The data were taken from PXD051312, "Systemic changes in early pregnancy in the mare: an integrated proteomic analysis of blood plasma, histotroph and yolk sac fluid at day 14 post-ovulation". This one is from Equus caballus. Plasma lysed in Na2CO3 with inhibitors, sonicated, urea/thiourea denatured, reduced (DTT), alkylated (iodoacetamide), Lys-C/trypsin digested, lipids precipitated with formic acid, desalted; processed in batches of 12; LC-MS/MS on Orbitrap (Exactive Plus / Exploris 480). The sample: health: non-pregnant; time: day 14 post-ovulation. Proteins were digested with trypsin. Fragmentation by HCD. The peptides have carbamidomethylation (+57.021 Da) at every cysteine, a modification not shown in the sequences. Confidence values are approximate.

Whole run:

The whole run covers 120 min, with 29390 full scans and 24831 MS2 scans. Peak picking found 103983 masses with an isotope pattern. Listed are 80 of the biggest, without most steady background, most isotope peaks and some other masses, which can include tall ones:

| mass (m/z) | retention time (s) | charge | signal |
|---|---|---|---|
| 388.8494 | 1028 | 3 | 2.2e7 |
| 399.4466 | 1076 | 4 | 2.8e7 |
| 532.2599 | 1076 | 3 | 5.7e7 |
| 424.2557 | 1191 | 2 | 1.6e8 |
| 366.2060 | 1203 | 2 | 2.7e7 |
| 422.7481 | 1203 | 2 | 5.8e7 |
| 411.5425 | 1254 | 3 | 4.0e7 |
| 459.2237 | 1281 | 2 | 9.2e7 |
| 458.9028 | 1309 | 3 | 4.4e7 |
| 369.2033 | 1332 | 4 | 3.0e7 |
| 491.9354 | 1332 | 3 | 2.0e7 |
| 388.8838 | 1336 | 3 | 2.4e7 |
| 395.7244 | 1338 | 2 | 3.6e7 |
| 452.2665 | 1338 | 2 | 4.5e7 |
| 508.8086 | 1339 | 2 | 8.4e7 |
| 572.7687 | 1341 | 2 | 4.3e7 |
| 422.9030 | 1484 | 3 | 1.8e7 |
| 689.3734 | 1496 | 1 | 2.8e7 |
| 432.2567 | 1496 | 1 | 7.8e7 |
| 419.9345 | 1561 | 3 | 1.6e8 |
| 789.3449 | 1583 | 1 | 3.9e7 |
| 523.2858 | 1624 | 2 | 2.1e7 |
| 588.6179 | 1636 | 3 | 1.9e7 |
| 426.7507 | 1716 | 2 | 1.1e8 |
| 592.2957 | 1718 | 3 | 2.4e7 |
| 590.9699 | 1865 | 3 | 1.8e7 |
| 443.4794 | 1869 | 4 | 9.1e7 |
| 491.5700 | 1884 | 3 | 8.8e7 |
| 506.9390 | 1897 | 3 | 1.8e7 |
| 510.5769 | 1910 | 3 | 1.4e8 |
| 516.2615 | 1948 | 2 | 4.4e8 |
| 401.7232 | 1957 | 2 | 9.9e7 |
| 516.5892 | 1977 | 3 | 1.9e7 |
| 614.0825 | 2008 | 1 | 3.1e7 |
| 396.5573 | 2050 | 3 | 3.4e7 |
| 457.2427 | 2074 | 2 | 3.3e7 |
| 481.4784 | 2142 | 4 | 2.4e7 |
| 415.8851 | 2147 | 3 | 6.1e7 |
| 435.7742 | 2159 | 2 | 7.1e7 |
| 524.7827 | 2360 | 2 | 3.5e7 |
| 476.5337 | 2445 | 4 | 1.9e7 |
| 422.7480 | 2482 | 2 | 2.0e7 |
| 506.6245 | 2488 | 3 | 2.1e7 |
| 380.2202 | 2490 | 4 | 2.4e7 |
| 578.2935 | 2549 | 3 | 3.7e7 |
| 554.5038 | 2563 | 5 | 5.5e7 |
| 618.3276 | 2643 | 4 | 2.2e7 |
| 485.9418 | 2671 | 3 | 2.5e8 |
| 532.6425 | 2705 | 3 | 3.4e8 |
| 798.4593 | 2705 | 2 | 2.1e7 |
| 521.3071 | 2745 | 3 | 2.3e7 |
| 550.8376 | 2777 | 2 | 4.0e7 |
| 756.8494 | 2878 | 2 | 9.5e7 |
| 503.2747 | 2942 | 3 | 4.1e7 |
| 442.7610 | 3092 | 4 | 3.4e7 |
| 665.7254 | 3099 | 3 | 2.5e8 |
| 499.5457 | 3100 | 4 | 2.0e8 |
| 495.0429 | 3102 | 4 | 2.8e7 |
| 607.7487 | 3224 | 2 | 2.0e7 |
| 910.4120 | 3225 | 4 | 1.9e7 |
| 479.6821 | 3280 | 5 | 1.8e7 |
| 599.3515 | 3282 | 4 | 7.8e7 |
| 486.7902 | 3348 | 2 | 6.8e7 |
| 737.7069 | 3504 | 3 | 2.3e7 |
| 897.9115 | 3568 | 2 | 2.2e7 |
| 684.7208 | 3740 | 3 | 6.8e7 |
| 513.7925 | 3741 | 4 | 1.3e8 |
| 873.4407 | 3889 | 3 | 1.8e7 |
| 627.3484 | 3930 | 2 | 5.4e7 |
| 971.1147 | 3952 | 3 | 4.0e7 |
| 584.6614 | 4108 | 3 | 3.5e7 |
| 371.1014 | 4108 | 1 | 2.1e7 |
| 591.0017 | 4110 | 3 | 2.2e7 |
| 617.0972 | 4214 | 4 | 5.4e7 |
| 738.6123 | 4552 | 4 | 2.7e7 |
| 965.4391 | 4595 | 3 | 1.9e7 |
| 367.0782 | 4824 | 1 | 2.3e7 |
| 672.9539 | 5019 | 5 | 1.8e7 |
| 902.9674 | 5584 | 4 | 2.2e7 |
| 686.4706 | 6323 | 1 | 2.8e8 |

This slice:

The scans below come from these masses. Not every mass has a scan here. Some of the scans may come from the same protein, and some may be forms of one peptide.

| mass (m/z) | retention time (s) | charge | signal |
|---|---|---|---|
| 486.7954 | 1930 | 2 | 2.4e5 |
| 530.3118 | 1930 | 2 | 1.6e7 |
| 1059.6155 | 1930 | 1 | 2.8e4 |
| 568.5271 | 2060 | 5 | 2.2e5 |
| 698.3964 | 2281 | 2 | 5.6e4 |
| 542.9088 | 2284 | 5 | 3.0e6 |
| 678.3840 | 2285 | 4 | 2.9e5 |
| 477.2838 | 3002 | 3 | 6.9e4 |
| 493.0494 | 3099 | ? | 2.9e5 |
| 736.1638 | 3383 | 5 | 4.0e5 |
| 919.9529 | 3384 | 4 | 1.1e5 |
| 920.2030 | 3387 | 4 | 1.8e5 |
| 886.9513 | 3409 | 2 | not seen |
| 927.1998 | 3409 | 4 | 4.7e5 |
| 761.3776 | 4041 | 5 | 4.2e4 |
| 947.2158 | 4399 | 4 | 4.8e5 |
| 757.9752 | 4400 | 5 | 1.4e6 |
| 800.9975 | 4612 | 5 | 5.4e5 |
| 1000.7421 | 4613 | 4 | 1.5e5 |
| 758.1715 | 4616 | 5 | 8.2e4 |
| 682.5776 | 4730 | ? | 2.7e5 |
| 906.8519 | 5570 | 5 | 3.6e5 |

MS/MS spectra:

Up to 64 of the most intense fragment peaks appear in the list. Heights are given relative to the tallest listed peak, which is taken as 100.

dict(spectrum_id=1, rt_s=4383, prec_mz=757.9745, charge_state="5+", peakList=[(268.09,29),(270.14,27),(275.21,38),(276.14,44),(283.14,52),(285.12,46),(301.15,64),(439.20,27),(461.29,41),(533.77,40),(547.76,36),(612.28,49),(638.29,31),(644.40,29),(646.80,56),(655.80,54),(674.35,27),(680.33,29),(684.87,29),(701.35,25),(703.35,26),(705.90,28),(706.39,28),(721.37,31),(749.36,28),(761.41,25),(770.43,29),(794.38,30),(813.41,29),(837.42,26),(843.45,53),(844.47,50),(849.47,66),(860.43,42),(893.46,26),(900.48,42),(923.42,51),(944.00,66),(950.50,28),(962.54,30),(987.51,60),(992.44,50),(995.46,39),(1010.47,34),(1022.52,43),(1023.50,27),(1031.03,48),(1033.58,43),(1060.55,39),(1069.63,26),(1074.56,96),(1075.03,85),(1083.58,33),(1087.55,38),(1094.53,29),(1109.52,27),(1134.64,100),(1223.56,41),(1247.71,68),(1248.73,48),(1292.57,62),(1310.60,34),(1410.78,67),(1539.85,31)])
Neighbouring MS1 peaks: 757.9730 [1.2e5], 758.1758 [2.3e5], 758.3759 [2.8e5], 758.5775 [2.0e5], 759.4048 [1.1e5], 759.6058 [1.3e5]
Peak labels: 275.21 [y2] | 461.29 [y3] | 721.37 [y5] | 849.47 [y6] | 962.54 [y7] | 1033.58 [y8] | 1134.64 [y9] | 1247.71 [y10] | 1410.78 [y11] | 705.90 [y11++] | 843.45 [y13++] | 900.48 [y14++] | 944.00 [y15++] | 987.51 [y16++] | 1031.03 [y17++] | 1074.56 [y18++] | 301.15 [b3] | 995.46 [b9] | 1094.53 [b10] | 547.76 [b10++] | 1223.56 [b11] | 612.28 [b11++] | 1310.60 [b12] | 655.80 [b12++] | 1022.52 [b28+++] | 703.35 [y5-H2O] | 761.41 [y12-NH3++] | 283.14 [b3-H2O] | 1292.57 [b12-H2O] | 646.80 [b12-H2O++] | 276.14 [internal FQ] | 439.20 [internal FQY]
Best match: NSVNELSHNVESISQSSSSNFQYITALKEMWKK
Confidence: very strong

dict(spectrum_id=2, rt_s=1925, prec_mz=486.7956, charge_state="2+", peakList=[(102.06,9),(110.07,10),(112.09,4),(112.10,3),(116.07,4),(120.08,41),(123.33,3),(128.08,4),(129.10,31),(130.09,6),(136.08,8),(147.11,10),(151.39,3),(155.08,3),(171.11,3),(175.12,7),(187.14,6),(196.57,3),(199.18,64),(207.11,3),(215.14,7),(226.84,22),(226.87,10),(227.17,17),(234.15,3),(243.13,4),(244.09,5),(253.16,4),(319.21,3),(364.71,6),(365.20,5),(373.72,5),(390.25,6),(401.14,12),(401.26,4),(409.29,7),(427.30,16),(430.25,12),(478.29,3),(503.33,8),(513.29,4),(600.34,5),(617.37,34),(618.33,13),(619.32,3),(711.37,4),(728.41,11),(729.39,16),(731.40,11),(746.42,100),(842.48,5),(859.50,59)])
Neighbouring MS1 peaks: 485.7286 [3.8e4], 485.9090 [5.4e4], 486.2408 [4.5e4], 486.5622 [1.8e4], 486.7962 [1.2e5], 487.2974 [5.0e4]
Peak labels: 147.11 [y1] | 234.15 [y2] | 390.25 [y3] | 503.33 [y4] | 617.37 [y5] | 746.42 [y6] | 373.72 [y6++] | 859.50 [y7] | 430.25 [y7++] | 227.17 [b2] | 129.10 [y1-H2O] | 130.09 [y1-NH3] | 728.41 [y6-H2O] | 729.39 [y6-NH3] | 364.71 [y6-H2O++] | 365.20 [y6-NH3++] | 842.48 [y7-NH3] | 199.18 [a2] | 478.29 [prec-NH3++] | 215.14 [internal LE-CO] | 243.13 [internal LE] | 244.09 [internal EN] | 102.06 [imm(E)] | 112.09 [imm(R-NH3)]
Best match: ILENLRSK
Confidence: very strong

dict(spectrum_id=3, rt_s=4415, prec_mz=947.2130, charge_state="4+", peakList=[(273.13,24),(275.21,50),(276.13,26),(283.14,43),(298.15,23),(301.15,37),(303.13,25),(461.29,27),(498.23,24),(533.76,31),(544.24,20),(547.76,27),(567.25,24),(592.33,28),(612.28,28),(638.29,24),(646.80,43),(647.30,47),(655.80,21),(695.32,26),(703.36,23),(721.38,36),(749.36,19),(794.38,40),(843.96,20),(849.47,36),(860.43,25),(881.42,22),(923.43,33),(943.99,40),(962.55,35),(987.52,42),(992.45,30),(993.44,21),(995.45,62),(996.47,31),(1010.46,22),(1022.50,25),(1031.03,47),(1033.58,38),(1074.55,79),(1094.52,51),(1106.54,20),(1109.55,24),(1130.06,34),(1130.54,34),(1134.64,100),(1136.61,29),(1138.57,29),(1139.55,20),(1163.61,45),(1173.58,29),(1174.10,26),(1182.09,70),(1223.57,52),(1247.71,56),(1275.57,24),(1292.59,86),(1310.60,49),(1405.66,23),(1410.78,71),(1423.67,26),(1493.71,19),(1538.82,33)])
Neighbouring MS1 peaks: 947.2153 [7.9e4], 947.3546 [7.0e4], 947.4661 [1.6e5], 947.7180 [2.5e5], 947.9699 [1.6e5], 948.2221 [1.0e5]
The same neutral mass as scan 1, at another charge. Shared peaks include that scan's y8, y9, y10, y11, y15++, y16++, y17++ and y18++.
Peak labels: 275.21 [y2] | 461.29 [y3] | 592.33 [y4] | 721.38 [y5] | 849.47 [y6] | 962.55 [y7] | 1033.58 [y8] | 1134.64 [y9] | 1247.71 [y10] | 1410.78 [y11] | 1538.82 [y12] | 943.99 [y15++] | 987.52 [y16++] | 1031.03 [y17++] | 1074.55 [y18++] | 1138.57 [y19++] | 1182.09 [y20++] | 301.15 [b3] | 544.24 [b5] | 881.42 [b8] | 995.45 [b9] | 498.23 [b9++] | 1094.52 [b10] | 547.76 [b10++] | 1223.57 [b11] | 612.28 [b11++] | 1310.60 [b12] | 655.80 [b12++] | 1423.67 [b13] | 1022.50 [b28+++] | 703.36 [y5-H2O] | 1130.06 [y19-NH3++] | 1173.58 [y20-NH3++] | 283.14 [b3-H2O] | 1292.59 [b12-H2O] | 646.80 [b12-H2O++] | 647.30 [b12-NH3++] | 1405.66 [b13-H2O] | 1493.71 [b14-NH3] | 276.13 [internal FQ] | 303.13 [internal SQS]
Best match: NSVNELSHNVESISQSSSSNFQYITALKEMWKK
Confidence: very strong

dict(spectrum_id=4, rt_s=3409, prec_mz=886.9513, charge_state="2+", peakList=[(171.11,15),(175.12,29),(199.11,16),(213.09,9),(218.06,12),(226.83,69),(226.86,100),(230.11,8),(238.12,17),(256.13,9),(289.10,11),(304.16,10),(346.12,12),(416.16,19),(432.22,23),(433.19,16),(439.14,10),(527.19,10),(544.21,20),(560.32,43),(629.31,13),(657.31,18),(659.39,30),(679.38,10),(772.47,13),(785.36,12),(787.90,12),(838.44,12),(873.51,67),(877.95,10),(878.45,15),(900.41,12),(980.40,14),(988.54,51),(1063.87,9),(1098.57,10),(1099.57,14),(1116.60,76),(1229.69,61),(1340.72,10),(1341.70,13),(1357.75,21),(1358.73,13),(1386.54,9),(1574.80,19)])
Peak labels: 175.12 [y1] | 304.16 [y2] | 432.22 [y3] | 560.32 [y4] | 659.39 [y5] | 772.47 [y6] | 873.51 [y7] | 988.54 [y8] | 1116.60 [y9] | 1229.69 [y10] | 1357.75 [y11] | 679.38 [y11++] | 1574.80 [y13] | 787.90 [y13++] | 838.44 [y14++] | 199.11 [b2] | 256.13 [b3] | 416.16 [b4] | 544.21 [b5] | 657.31 [b6] | 785.36 [b7] | 900.41 [b8] | 1341.70 [b12] | 1098.57 [y9-H2O] | 1099.57 [y9-NH3] | 1340.72 [y11-NH3] | 238.12 [b3-H2O] | 527.19 [b5-NH3] | 171.11 [a2] | 629.31 [a6] | 877.95 [prec-H2O++] | 878.45 [prec-NH3++] | 218.06 [internal GC] | 289.10 [internal CQ] | 346.12 [internal GCQ]
Best match: PTGCQLQDTLVKQER
Confidence: very strong

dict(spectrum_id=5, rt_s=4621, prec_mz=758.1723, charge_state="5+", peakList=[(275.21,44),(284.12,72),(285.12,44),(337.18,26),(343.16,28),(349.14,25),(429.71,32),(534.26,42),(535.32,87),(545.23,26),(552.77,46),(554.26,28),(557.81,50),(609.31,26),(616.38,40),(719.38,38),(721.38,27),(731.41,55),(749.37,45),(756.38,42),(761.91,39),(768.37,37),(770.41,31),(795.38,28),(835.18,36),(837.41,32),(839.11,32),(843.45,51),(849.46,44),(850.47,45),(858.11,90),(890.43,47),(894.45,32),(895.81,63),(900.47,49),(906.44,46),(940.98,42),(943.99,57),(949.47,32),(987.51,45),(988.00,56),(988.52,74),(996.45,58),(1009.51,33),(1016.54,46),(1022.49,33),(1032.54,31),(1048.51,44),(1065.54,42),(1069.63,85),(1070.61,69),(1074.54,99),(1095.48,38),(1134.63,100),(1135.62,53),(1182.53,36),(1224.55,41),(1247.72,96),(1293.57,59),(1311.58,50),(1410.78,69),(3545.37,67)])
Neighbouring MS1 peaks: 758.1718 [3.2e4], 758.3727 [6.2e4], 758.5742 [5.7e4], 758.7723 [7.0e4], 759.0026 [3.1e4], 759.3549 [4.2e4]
Compared with scan 1, the neutral mass is about 0.99 Da heavier. The peaks in common include that scan's y9, y10, y11, y13++, y14++, y15++, y16++ and y18++. Shifted by that mass: scan 1's b9 to 996.45, b11 to 1224.55, b12 to 1311.58.
Peak labels: 275.21 [y2] | 721.38 [y5] | 849.46 [y6] | 1134.63 [y9] | 1247.72 [y10] | 1410.78 [y11] | 843.45 [y13++] | 900.47 [y14++] | 943.99 [y15++] | 987.51 [y16++] | 1074.54 [y18++] | 545.23 [b5] | 996.45 [b9] | 1224.55 [b11] | 1311.58 [b12] | 1065.54 [y18-H2O++] | 284.12 [b3-H2O] | 1293.57 [b12-H2O] | 850.47 [y6 isotope]
Best match: N[Deamidated]SVNELSHNVESISQSSSSNFQYITALKEMWKK
Confidence: moderate
Lower-ranked matches: NSVN[Deamidated]ELSHNVESISQSSSSNFQYITALKEMWKK (very weak)

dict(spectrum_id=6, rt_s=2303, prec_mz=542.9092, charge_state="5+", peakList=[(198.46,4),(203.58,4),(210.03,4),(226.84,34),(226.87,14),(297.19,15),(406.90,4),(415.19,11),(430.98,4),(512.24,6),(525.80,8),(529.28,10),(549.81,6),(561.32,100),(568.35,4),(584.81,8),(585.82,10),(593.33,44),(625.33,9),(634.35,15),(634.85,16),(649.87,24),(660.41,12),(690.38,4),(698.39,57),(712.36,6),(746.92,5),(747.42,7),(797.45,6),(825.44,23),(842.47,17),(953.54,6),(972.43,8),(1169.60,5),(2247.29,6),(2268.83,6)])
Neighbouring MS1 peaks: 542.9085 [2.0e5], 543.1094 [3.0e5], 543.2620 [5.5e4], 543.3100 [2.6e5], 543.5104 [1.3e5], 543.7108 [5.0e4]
Peak labels: 568.35 [y5] | 549.81 [y10++] | 593.33 [y11++] | 649.87 [y12++] | 698.39 [y13++] | 746.92 [y14++] | 415.19 [b3] | 512.24 [b4] | 625.33 [b5] | 712.36 [b6] | 825.44 [b7] | 953.54 [b8] | 525.80 [b9++] | 561.32 [b10++] | 406.90 [b11+++] | 747.42 [b21+++] | 297.19 [y3-H2O] | 584.81 [y11-NH3++] | 797.45 [a7]
Best match: REEPLSLKPAPPPISGPGYRPRPAK
Confidence: very strong

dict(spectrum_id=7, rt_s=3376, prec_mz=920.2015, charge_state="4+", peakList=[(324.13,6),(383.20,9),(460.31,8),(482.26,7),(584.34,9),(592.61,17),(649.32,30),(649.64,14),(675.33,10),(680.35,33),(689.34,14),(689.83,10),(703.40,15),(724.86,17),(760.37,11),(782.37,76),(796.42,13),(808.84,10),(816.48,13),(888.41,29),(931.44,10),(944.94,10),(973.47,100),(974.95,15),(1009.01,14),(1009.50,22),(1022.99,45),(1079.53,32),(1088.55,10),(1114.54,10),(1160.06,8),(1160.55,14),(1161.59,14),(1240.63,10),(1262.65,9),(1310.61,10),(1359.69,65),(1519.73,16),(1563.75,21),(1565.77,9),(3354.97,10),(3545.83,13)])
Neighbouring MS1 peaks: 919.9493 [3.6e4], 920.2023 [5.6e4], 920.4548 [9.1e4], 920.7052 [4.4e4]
Peak labels: 460.31 [y4] | 703.40 [y6] | 816.48 [y7] | 1161.59 [y10] | 1262.65 [y11] | 1359.69 [y12] | 680.35 [y12++] | 1519.73 [y13] | 760.37 [y13++] | 1009.01 [y18++] | 584.34 [b5] | 796.42 [b7] | 1240.63 [b12] | 689.34 [b13++] | 724.86 [b14++] | 1563.75 [b15] | 782.37 [b15++] | 888.41 [b17++] | 592.61 [b17+++] | 944.94 [b18++] | 973.47 [b19++] | 649.32 [b19+++] | 1022.99 [b20++] | 1079.53 [b21++]
Best match: VERKAPDAGGCVHADPDLGVLCPTGCQLQDTLVK with an M+1 precursor
Confidence: very strong

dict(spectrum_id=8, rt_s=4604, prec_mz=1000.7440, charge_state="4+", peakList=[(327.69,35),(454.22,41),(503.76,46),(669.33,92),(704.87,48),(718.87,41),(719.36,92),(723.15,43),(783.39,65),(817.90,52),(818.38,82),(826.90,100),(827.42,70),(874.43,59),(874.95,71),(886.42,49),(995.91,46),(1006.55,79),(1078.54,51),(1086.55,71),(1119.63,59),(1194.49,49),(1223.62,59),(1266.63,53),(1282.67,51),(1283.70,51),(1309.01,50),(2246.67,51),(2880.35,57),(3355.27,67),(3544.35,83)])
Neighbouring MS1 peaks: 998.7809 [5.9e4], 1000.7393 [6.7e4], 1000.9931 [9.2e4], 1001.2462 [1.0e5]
Peak labels: 1006.55 [y8] | 503.76 [y8++] | 1119.63 [y9] | 1282.67 [y10] | 886.42 [b8] | 1086.55 [b10] | 1223.62 [b11] | 669.33 [b12++] | 718.87 [b13++] | 783.39 [b14++] | 826.90 [b15++] | 827.42 [y13-H2O++] | 817.90 [b15-H2O++] | 818.38 [b15-NH3++] | 874.43 [b16-H2O++] | 874.95 [b16-NH3++]
Best match: SVRNSVNELSHNVESISQSSSSNFQYITALKEMWK
Confidence: strong

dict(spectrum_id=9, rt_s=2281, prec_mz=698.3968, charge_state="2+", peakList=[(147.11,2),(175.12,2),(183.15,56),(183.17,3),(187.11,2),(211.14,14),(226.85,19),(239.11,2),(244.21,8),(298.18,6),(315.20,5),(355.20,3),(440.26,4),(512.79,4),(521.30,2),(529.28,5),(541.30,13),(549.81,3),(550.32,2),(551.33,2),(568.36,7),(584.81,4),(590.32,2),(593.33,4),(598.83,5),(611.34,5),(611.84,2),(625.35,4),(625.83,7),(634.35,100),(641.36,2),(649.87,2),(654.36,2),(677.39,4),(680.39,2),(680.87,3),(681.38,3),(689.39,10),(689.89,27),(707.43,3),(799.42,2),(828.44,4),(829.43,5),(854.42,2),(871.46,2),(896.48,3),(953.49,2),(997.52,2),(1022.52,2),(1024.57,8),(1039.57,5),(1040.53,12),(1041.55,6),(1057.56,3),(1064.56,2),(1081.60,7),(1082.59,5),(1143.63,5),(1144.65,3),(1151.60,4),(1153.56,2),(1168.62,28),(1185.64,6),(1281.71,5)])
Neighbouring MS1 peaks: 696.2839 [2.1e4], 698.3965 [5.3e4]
Relative to scan 6, this peptide measures about 1314.73 Da lighter. The peaks in common include that scan's y5, y10++, y11++ and y12++.
Peak labels: 147.11 [y1] | 315.20 [y3] | 568.36 [y5] | 521.30 [y9++] | 549.81 [y10++] | 1185.64 [y11] | 593.33 [y11++] | 649.87 [y12++] | 211.14 [b2] | 298.18 [b3] | 355.20 [b4] | 828.44 [b8] | 1081.60 [b10] | 541.30 [b10++] | 625.35 [b12++] | 551.33 [y5-NH3] | 707.43 [y6-NH3] | 1024.57 [y9-NH3] | 512.79 [y9-NH3++] | 1168.62 [y11-NH3] | 584.81 [y11-NH3++] | 1281.71 [y12-NH3] | 641.36 [y12-NH3++] | 1064.56 [b10-NH3] | 183.15 [a2] | 689.39 [prec-H2O++] | 689.89 [prec-NH3++]
Best match: PISGPGYRPRPAK
Confidence: very strong

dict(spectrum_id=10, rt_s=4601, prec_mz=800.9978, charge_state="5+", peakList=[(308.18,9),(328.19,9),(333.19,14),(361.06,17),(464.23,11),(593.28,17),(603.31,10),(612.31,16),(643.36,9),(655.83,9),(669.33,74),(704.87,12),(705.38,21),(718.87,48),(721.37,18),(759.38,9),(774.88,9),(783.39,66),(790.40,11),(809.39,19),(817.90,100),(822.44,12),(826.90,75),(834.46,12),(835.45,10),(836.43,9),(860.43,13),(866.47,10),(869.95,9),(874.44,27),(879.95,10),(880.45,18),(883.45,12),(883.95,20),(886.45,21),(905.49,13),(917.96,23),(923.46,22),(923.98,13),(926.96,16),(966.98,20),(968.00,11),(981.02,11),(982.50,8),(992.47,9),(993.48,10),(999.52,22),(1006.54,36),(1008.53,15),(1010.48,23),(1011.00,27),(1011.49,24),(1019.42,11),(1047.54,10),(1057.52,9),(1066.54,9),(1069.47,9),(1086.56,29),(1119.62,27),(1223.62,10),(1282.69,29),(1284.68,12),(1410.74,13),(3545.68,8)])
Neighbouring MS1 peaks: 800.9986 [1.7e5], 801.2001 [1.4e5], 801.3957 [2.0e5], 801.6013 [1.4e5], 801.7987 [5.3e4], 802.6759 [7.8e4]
Peak labels: 333.19 [y2] | 464.23 [y3] | 593.28 [y4] | 721.37 [y5] | 834.46 [y6] | 905.49 [y7] | 1006.54 [y8] | 1119.62 [y9] | 1282.69 [y10] | 1410.74 [y11] | 836.43 [y13++] | 879.95 [y14++] | 923.46 [y15++] | 966.98 [y16++] | 643.36 [b6] | 999.52 [b9] | 1086.56 [b10] | 1223.62 [b11] | 612.31 [b11++] | 669.33 [b12++] | 718.87 [b13++] | 783.39 [b14++] | 826.90 [b15++] | 883.45 [b16++] | 926.96 [b17++] | 982.50 [b9-NH3] | 603.31 [b11-H2O++] | 774.88 [b14-NH3++] | 817.90 [b15-H2O++] | 874.44 [b16-H2O++] | 917.96 [b17-H2O++] | 880.45 [y14++ isotope] | 883.95 [b16++ isotope]
Best match: SVRNSVNELSHNVESISQSSSSNFQYITALKEMWK with an M+1 precursor
Confidence: very strong

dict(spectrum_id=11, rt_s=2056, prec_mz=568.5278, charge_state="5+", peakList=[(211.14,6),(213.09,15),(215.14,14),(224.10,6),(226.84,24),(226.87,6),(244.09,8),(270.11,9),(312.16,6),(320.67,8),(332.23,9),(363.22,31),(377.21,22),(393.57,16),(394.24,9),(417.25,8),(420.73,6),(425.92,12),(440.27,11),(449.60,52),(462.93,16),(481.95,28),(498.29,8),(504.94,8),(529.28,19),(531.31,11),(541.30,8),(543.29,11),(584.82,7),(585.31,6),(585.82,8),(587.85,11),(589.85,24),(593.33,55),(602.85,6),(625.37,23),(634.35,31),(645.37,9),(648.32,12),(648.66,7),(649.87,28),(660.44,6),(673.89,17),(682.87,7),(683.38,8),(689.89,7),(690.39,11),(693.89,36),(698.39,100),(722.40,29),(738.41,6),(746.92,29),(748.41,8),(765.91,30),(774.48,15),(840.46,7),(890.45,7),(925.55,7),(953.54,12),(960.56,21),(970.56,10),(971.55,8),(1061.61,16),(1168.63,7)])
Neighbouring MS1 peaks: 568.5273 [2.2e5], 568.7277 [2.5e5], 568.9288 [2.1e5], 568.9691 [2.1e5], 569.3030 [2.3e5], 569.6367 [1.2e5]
Compared with scan 6, the neutral mass is about 128.09 Da heavier. Shared peaks include that scan's y11++, y12++, y13++ and y14++. Shifted by that mass, divided by the ion's charge: scan 6's b3 to 543.29 (b4 here), b6 to 840.46 (b7 here), b7 to 953.54 (b8 here), b9++ to 589.85 (b10++ here), b10++ to 625.37 (b11++ here).
Peak labels: 593.33 [y11++] | 649.87 [y12++] | 698.39 [y13++] | 746.92 [y14++] | 498.29 [y14+++] | 543.29 [b4] | 320.67 [b5++] | 377.21 [b6++] | 840.46 [b7] | 420.73 [b7++] | 953.54 [b8] | 589.85 [b10++] | 393.57 [b10+++] | 625.37 [b11++] | 417.25 [b11+++] | 673.89 [b12++] | 449.60 [b12+++] | 481.95 [b13+++] | 541.30 [y10-NH3++] | 584.82 [y11-NH3++] | 689.89 [y13-NH3++] | 738.41 [y14-NH3++] | 312.16 [b5-NH3++] | 925.55 [a8] | 211.14 [internal PL] | 394.24 [internal KPAP] | 690.39 [y13-NH3++ isotope]
Best match: KREEPLSLKPAPPPISGPGYRPRPAK
Confidence: strong

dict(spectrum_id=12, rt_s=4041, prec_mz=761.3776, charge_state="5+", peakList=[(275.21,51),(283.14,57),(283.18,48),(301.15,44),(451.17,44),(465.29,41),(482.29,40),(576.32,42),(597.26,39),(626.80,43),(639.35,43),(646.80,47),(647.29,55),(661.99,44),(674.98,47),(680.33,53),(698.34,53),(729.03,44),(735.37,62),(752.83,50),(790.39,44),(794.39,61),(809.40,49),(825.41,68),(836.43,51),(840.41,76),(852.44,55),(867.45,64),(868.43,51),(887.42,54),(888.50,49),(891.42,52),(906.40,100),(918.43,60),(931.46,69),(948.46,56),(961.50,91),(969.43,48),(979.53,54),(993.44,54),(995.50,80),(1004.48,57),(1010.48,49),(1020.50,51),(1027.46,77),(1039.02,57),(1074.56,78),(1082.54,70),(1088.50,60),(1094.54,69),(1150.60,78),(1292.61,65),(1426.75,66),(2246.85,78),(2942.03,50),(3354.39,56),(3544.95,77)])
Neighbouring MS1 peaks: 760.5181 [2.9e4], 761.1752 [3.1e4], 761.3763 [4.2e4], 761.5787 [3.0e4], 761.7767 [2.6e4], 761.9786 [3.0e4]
Peak labels: 275.21 [y2] | 1150.60 [y9] | 1426.75 [y11] | 995.50 [y16++] | 1039.02 [y17++] | 1082.54 [y18++] | 301.15 [b3] | 1094.54 [b10] | 961.50 [y7-NH3] | 283.14 [b3-H2O] | 646.80 [b12-H2O++] | 647.29 [b12-NH3++]
Best match: NSVNELSHNVESISQSSSSNFQYITALKEM[Oxidation]WKK with an M+1 precursor
Confidence: weak

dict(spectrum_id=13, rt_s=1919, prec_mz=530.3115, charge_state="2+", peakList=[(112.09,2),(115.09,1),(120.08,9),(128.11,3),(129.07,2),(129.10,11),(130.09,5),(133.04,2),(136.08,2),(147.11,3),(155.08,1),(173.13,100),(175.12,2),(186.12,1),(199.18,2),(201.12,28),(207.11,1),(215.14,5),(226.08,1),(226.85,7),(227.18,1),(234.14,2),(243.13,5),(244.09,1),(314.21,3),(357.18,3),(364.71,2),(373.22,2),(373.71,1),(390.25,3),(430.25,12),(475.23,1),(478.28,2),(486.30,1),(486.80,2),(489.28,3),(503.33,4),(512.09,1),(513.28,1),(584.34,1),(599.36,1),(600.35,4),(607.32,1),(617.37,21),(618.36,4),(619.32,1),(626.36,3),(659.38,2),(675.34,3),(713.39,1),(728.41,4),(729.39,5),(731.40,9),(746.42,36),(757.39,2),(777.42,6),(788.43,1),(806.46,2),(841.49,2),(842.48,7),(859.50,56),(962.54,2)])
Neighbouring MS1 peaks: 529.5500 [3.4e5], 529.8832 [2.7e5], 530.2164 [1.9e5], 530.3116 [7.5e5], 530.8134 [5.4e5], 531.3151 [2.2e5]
Compared with scan 2, the neutral mass is about 87.03 Da heavier. The two peak together, so the shorter may have broken off the longer in the ion source. Recurring here: that scan's y2, y3, y4, y5, y6, y6++, y7 and y7++. Shifted by that mass: scan 2's b2 to 314.21 (b3 here).
Peak labels: 147.11 [y1] | 234.14 [y2] | 390.25 [y3] | 503.33 [y4] | 617.37 [y5] | 746.42 [y6] | 373.71 [y6++] | 859.50 [y7] | 430.25 [y7++] | 486.80 [y8++] | 201.12 [b2] | 314.21 [b3] | 129.10 [y1-H2O] | 130.09 [y1-NH3] | 373.22 [y3-NH3] | 486.30 [y4-NH3] | 599.36 [y5-H2O] | 600.35 [y5-NH3] | 728.41 [y6-H2O] | 729.39 [y6-NH3] | 364.71 [y6-H2O++] | 841.49 [y7-H2O] | 842.48 [y7-NH3] | 173.13 [a2] | 199.18 [internal IL-CO] | 215.14 [internal LE-CO] | 226.08 [internal EN-H2O] | 227.18 [internal IL] | 243.13 [internal LE] | 244.09 [internal EN] | 357.18 [internal LEN] | 513.28 [internal ENLR] | 112.09 [imm(R-NH3)]
Best match: SILENLRSK
Confidence: very strong

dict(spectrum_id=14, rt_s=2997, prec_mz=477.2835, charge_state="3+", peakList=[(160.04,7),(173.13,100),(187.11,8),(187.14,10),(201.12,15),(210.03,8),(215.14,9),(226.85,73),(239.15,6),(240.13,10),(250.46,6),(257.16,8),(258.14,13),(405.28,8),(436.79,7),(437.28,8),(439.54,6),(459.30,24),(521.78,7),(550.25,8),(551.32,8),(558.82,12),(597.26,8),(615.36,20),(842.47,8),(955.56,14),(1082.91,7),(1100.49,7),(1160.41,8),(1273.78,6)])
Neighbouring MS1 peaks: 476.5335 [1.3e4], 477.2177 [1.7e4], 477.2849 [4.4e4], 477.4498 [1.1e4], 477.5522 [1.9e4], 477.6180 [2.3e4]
Against scan 13, the neutral mass is about 370.22 Da heavier. Shared peaks include scan 13's b2. Moved by the same mass, divided by the ion's charge: scan 13's y6++ to 558.82 (y9++ here), y7++ to 615.36 (y10++ here).
Peak labels: 436.79 [y7++] | 558.82 [y9++] | 615.36 [y10++] | 201.12 [b2] | 257.16 [y2-H2O] | 258.14 [y2-NH3] | 173.13 [a2]
Best match: SILEN[Deamidated]LRSKIQK
Confidence: moderate

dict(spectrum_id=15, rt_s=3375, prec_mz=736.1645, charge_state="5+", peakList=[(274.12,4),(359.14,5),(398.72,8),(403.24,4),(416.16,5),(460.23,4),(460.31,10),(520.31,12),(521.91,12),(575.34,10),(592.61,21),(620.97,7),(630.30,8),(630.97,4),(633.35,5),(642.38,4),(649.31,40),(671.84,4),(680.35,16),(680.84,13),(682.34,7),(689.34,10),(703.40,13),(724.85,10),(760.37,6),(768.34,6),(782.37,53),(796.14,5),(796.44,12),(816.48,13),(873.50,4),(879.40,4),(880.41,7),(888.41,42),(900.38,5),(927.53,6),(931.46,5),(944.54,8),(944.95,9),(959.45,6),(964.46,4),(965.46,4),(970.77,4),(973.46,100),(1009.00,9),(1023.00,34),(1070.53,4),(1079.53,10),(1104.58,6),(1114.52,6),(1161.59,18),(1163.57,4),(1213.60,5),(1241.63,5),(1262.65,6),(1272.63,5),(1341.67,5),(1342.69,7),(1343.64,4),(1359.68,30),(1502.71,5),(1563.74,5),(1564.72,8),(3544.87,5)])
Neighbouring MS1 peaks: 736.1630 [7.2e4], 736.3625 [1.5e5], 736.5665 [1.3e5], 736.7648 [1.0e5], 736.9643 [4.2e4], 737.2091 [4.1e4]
Peak labels: 460.31 [y4] | 575.34 [y5] | 703.40 [y6] | 816.48 [y7] | 944.54 [y8] | 1104.58 [y9] | 1161.59 [y10] | 1262.65 [y11] | 1359.68 [y12] | 680.35 [y12++] | 760.37 [y13++] | 1009.00 [y18++] | 796.44 [b7] | 398.72 [b7++] | 689.34 [b13++] | 724.85 [b14++] | 1563.74 [b15] | 782.37 [b15++] | 521.91 [b15+++] | 888.41 [b17++] | 592.61 [b17+++] | 944.95 [b18++] | 630.30 [b18+++] | 973.46 [b19++] | 649.31 [b19+++] | 1023.00 [b20++] | 682.34 [b20+++] | 1079.53 [b21++] | 927.53 [y8-NH3] | 1341.67 [y12-H2O] | 1342.69 [y12-NH3] | 671.84 [y12-NH3++] | 1502.71 [y13-NH3] | 879.40 [b17-H2O++] | 964.46 [b19-H2O++] | 1070.53 [b21-H2O++] | 274.12 [internal LC] | 359.14 [internal CPT] | 416.16 [internal CPTG]
Best match: VERKAPDAGGCVHADPDLGVLCPTGCQLQDTLVK
Confidence: very strong

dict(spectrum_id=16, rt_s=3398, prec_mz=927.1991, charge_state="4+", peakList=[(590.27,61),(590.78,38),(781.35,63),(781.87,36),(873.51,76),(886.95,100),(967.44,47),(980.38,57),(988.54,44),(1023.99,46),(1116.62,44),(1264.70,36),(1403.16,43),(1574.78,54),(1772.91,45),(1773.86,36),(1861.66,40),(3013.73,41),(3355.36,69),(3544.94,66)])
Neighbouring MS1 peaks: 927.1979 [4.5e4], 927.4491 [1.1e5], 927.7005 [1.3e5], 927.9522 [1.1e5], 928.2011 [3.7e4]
Against scan 4, this peptide measures about 1932.88 Da heavier. Recurring here: that scan's y7, y8 and y13.
Peak labels: 873.51 [y7] | 988.54 [y8] | 1116.62 [y9] | 1574.78 [y13] | 1772.91 [y15] | 886.95 [y15++] | 590.27 [b12++] | 781.35 [b16++] | 1773.86 [b18] | 967.44 [b19++]
Best match: KAPDAGGCVHADPDLGVLCPTGCQLQDTLVKQER
Confidence: weak

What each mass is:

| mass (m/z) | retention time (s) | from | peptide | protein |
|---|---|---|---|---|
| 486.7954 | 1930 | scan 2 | ILENLRSK | FGB |
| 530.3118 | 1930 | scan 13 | SILENLRSK | FGB |
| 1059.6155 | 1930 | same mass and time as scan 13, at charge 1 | SILENLRSK | FGB |
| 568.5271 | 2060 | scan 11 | KREEPLSLKPAPPPISGPGYRPRPAK | FGB |
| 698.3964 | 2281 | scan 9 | PISGPGYRPRPAK | FGB |
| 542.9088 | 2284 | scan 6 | REEPLSLKPAPPPISGPGYRPRPAK | FGB |
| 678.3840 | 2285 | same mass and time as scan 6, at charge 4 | REEPLSLKPAPPPISGPGYRPRPAK | FGB |
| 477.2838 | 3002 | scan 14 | SILEN[Deamidated]LRSKIQK (uncertain) | FGB, if the peptide is right |
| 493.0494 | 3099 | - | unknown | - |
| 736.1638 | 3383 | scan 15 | VERKAPDAGGCVHADPDLGVLCPTGCQLQDTLVK | FGB |
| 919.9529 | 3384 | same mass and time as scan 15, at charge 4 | VERKAPDAGGCVHADPDLGVLCPTGCQLQDTLVK | FGB |
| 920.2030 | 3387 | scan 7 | VERKAPDAGGCVHADPDLGVLCPTGCQLQDTLVK with an M+1 precursor | FGB |
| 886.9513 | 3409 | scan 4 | PTGCQLQDTLVKQER | FGB |
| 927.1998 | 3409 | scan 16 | KAPDAGGCVHADPDLGVLCPTGCQLQDTLVKQER (uncertain) | FGB, if the peptide is right |
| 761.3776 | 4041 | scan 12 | NSVNELSHNVESISQSSSSNFQYITALKEM[Oxidation]WKK with an M+1 precursor (uncertain) | FGB, if the peptide is right |
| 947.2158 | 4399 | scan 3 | NSVNELSHNVESISQSSSSNFQYITALKEMWKK | FGB |
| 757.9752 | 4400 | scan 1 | NSVNELSHNVESISQSSSSNFQYITALKEMWKK | FGB |
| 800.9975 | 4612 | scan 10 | SVRNSVNELSHNVESISQSSSSNFQYITALKEMWK with an M+1 precursor | FGB |
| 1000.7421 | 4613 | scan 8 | SVRNSVNELSHNVESISQSSSSNFQYITALKEMWK | FGB |
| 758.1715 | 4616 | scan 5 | N[Deamidated]SVNELSHNVESISQSSSSNFQYITALKEMWKK (site uncertain) | FGB |
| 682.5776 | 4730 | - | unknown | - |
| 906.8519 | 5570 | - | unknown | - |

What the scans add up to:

- Scans 1, 2, 3, 4, 5, 6, 7, 8, 9, 10, 11, 13 and 15: 9 peptides of Fibrinogen beta chain (FGB, F6PH38). These scans cover residues 56-81, 89-161 and 204-212 of its 495 residues. Scans 12, 14 and 16 may belong here too.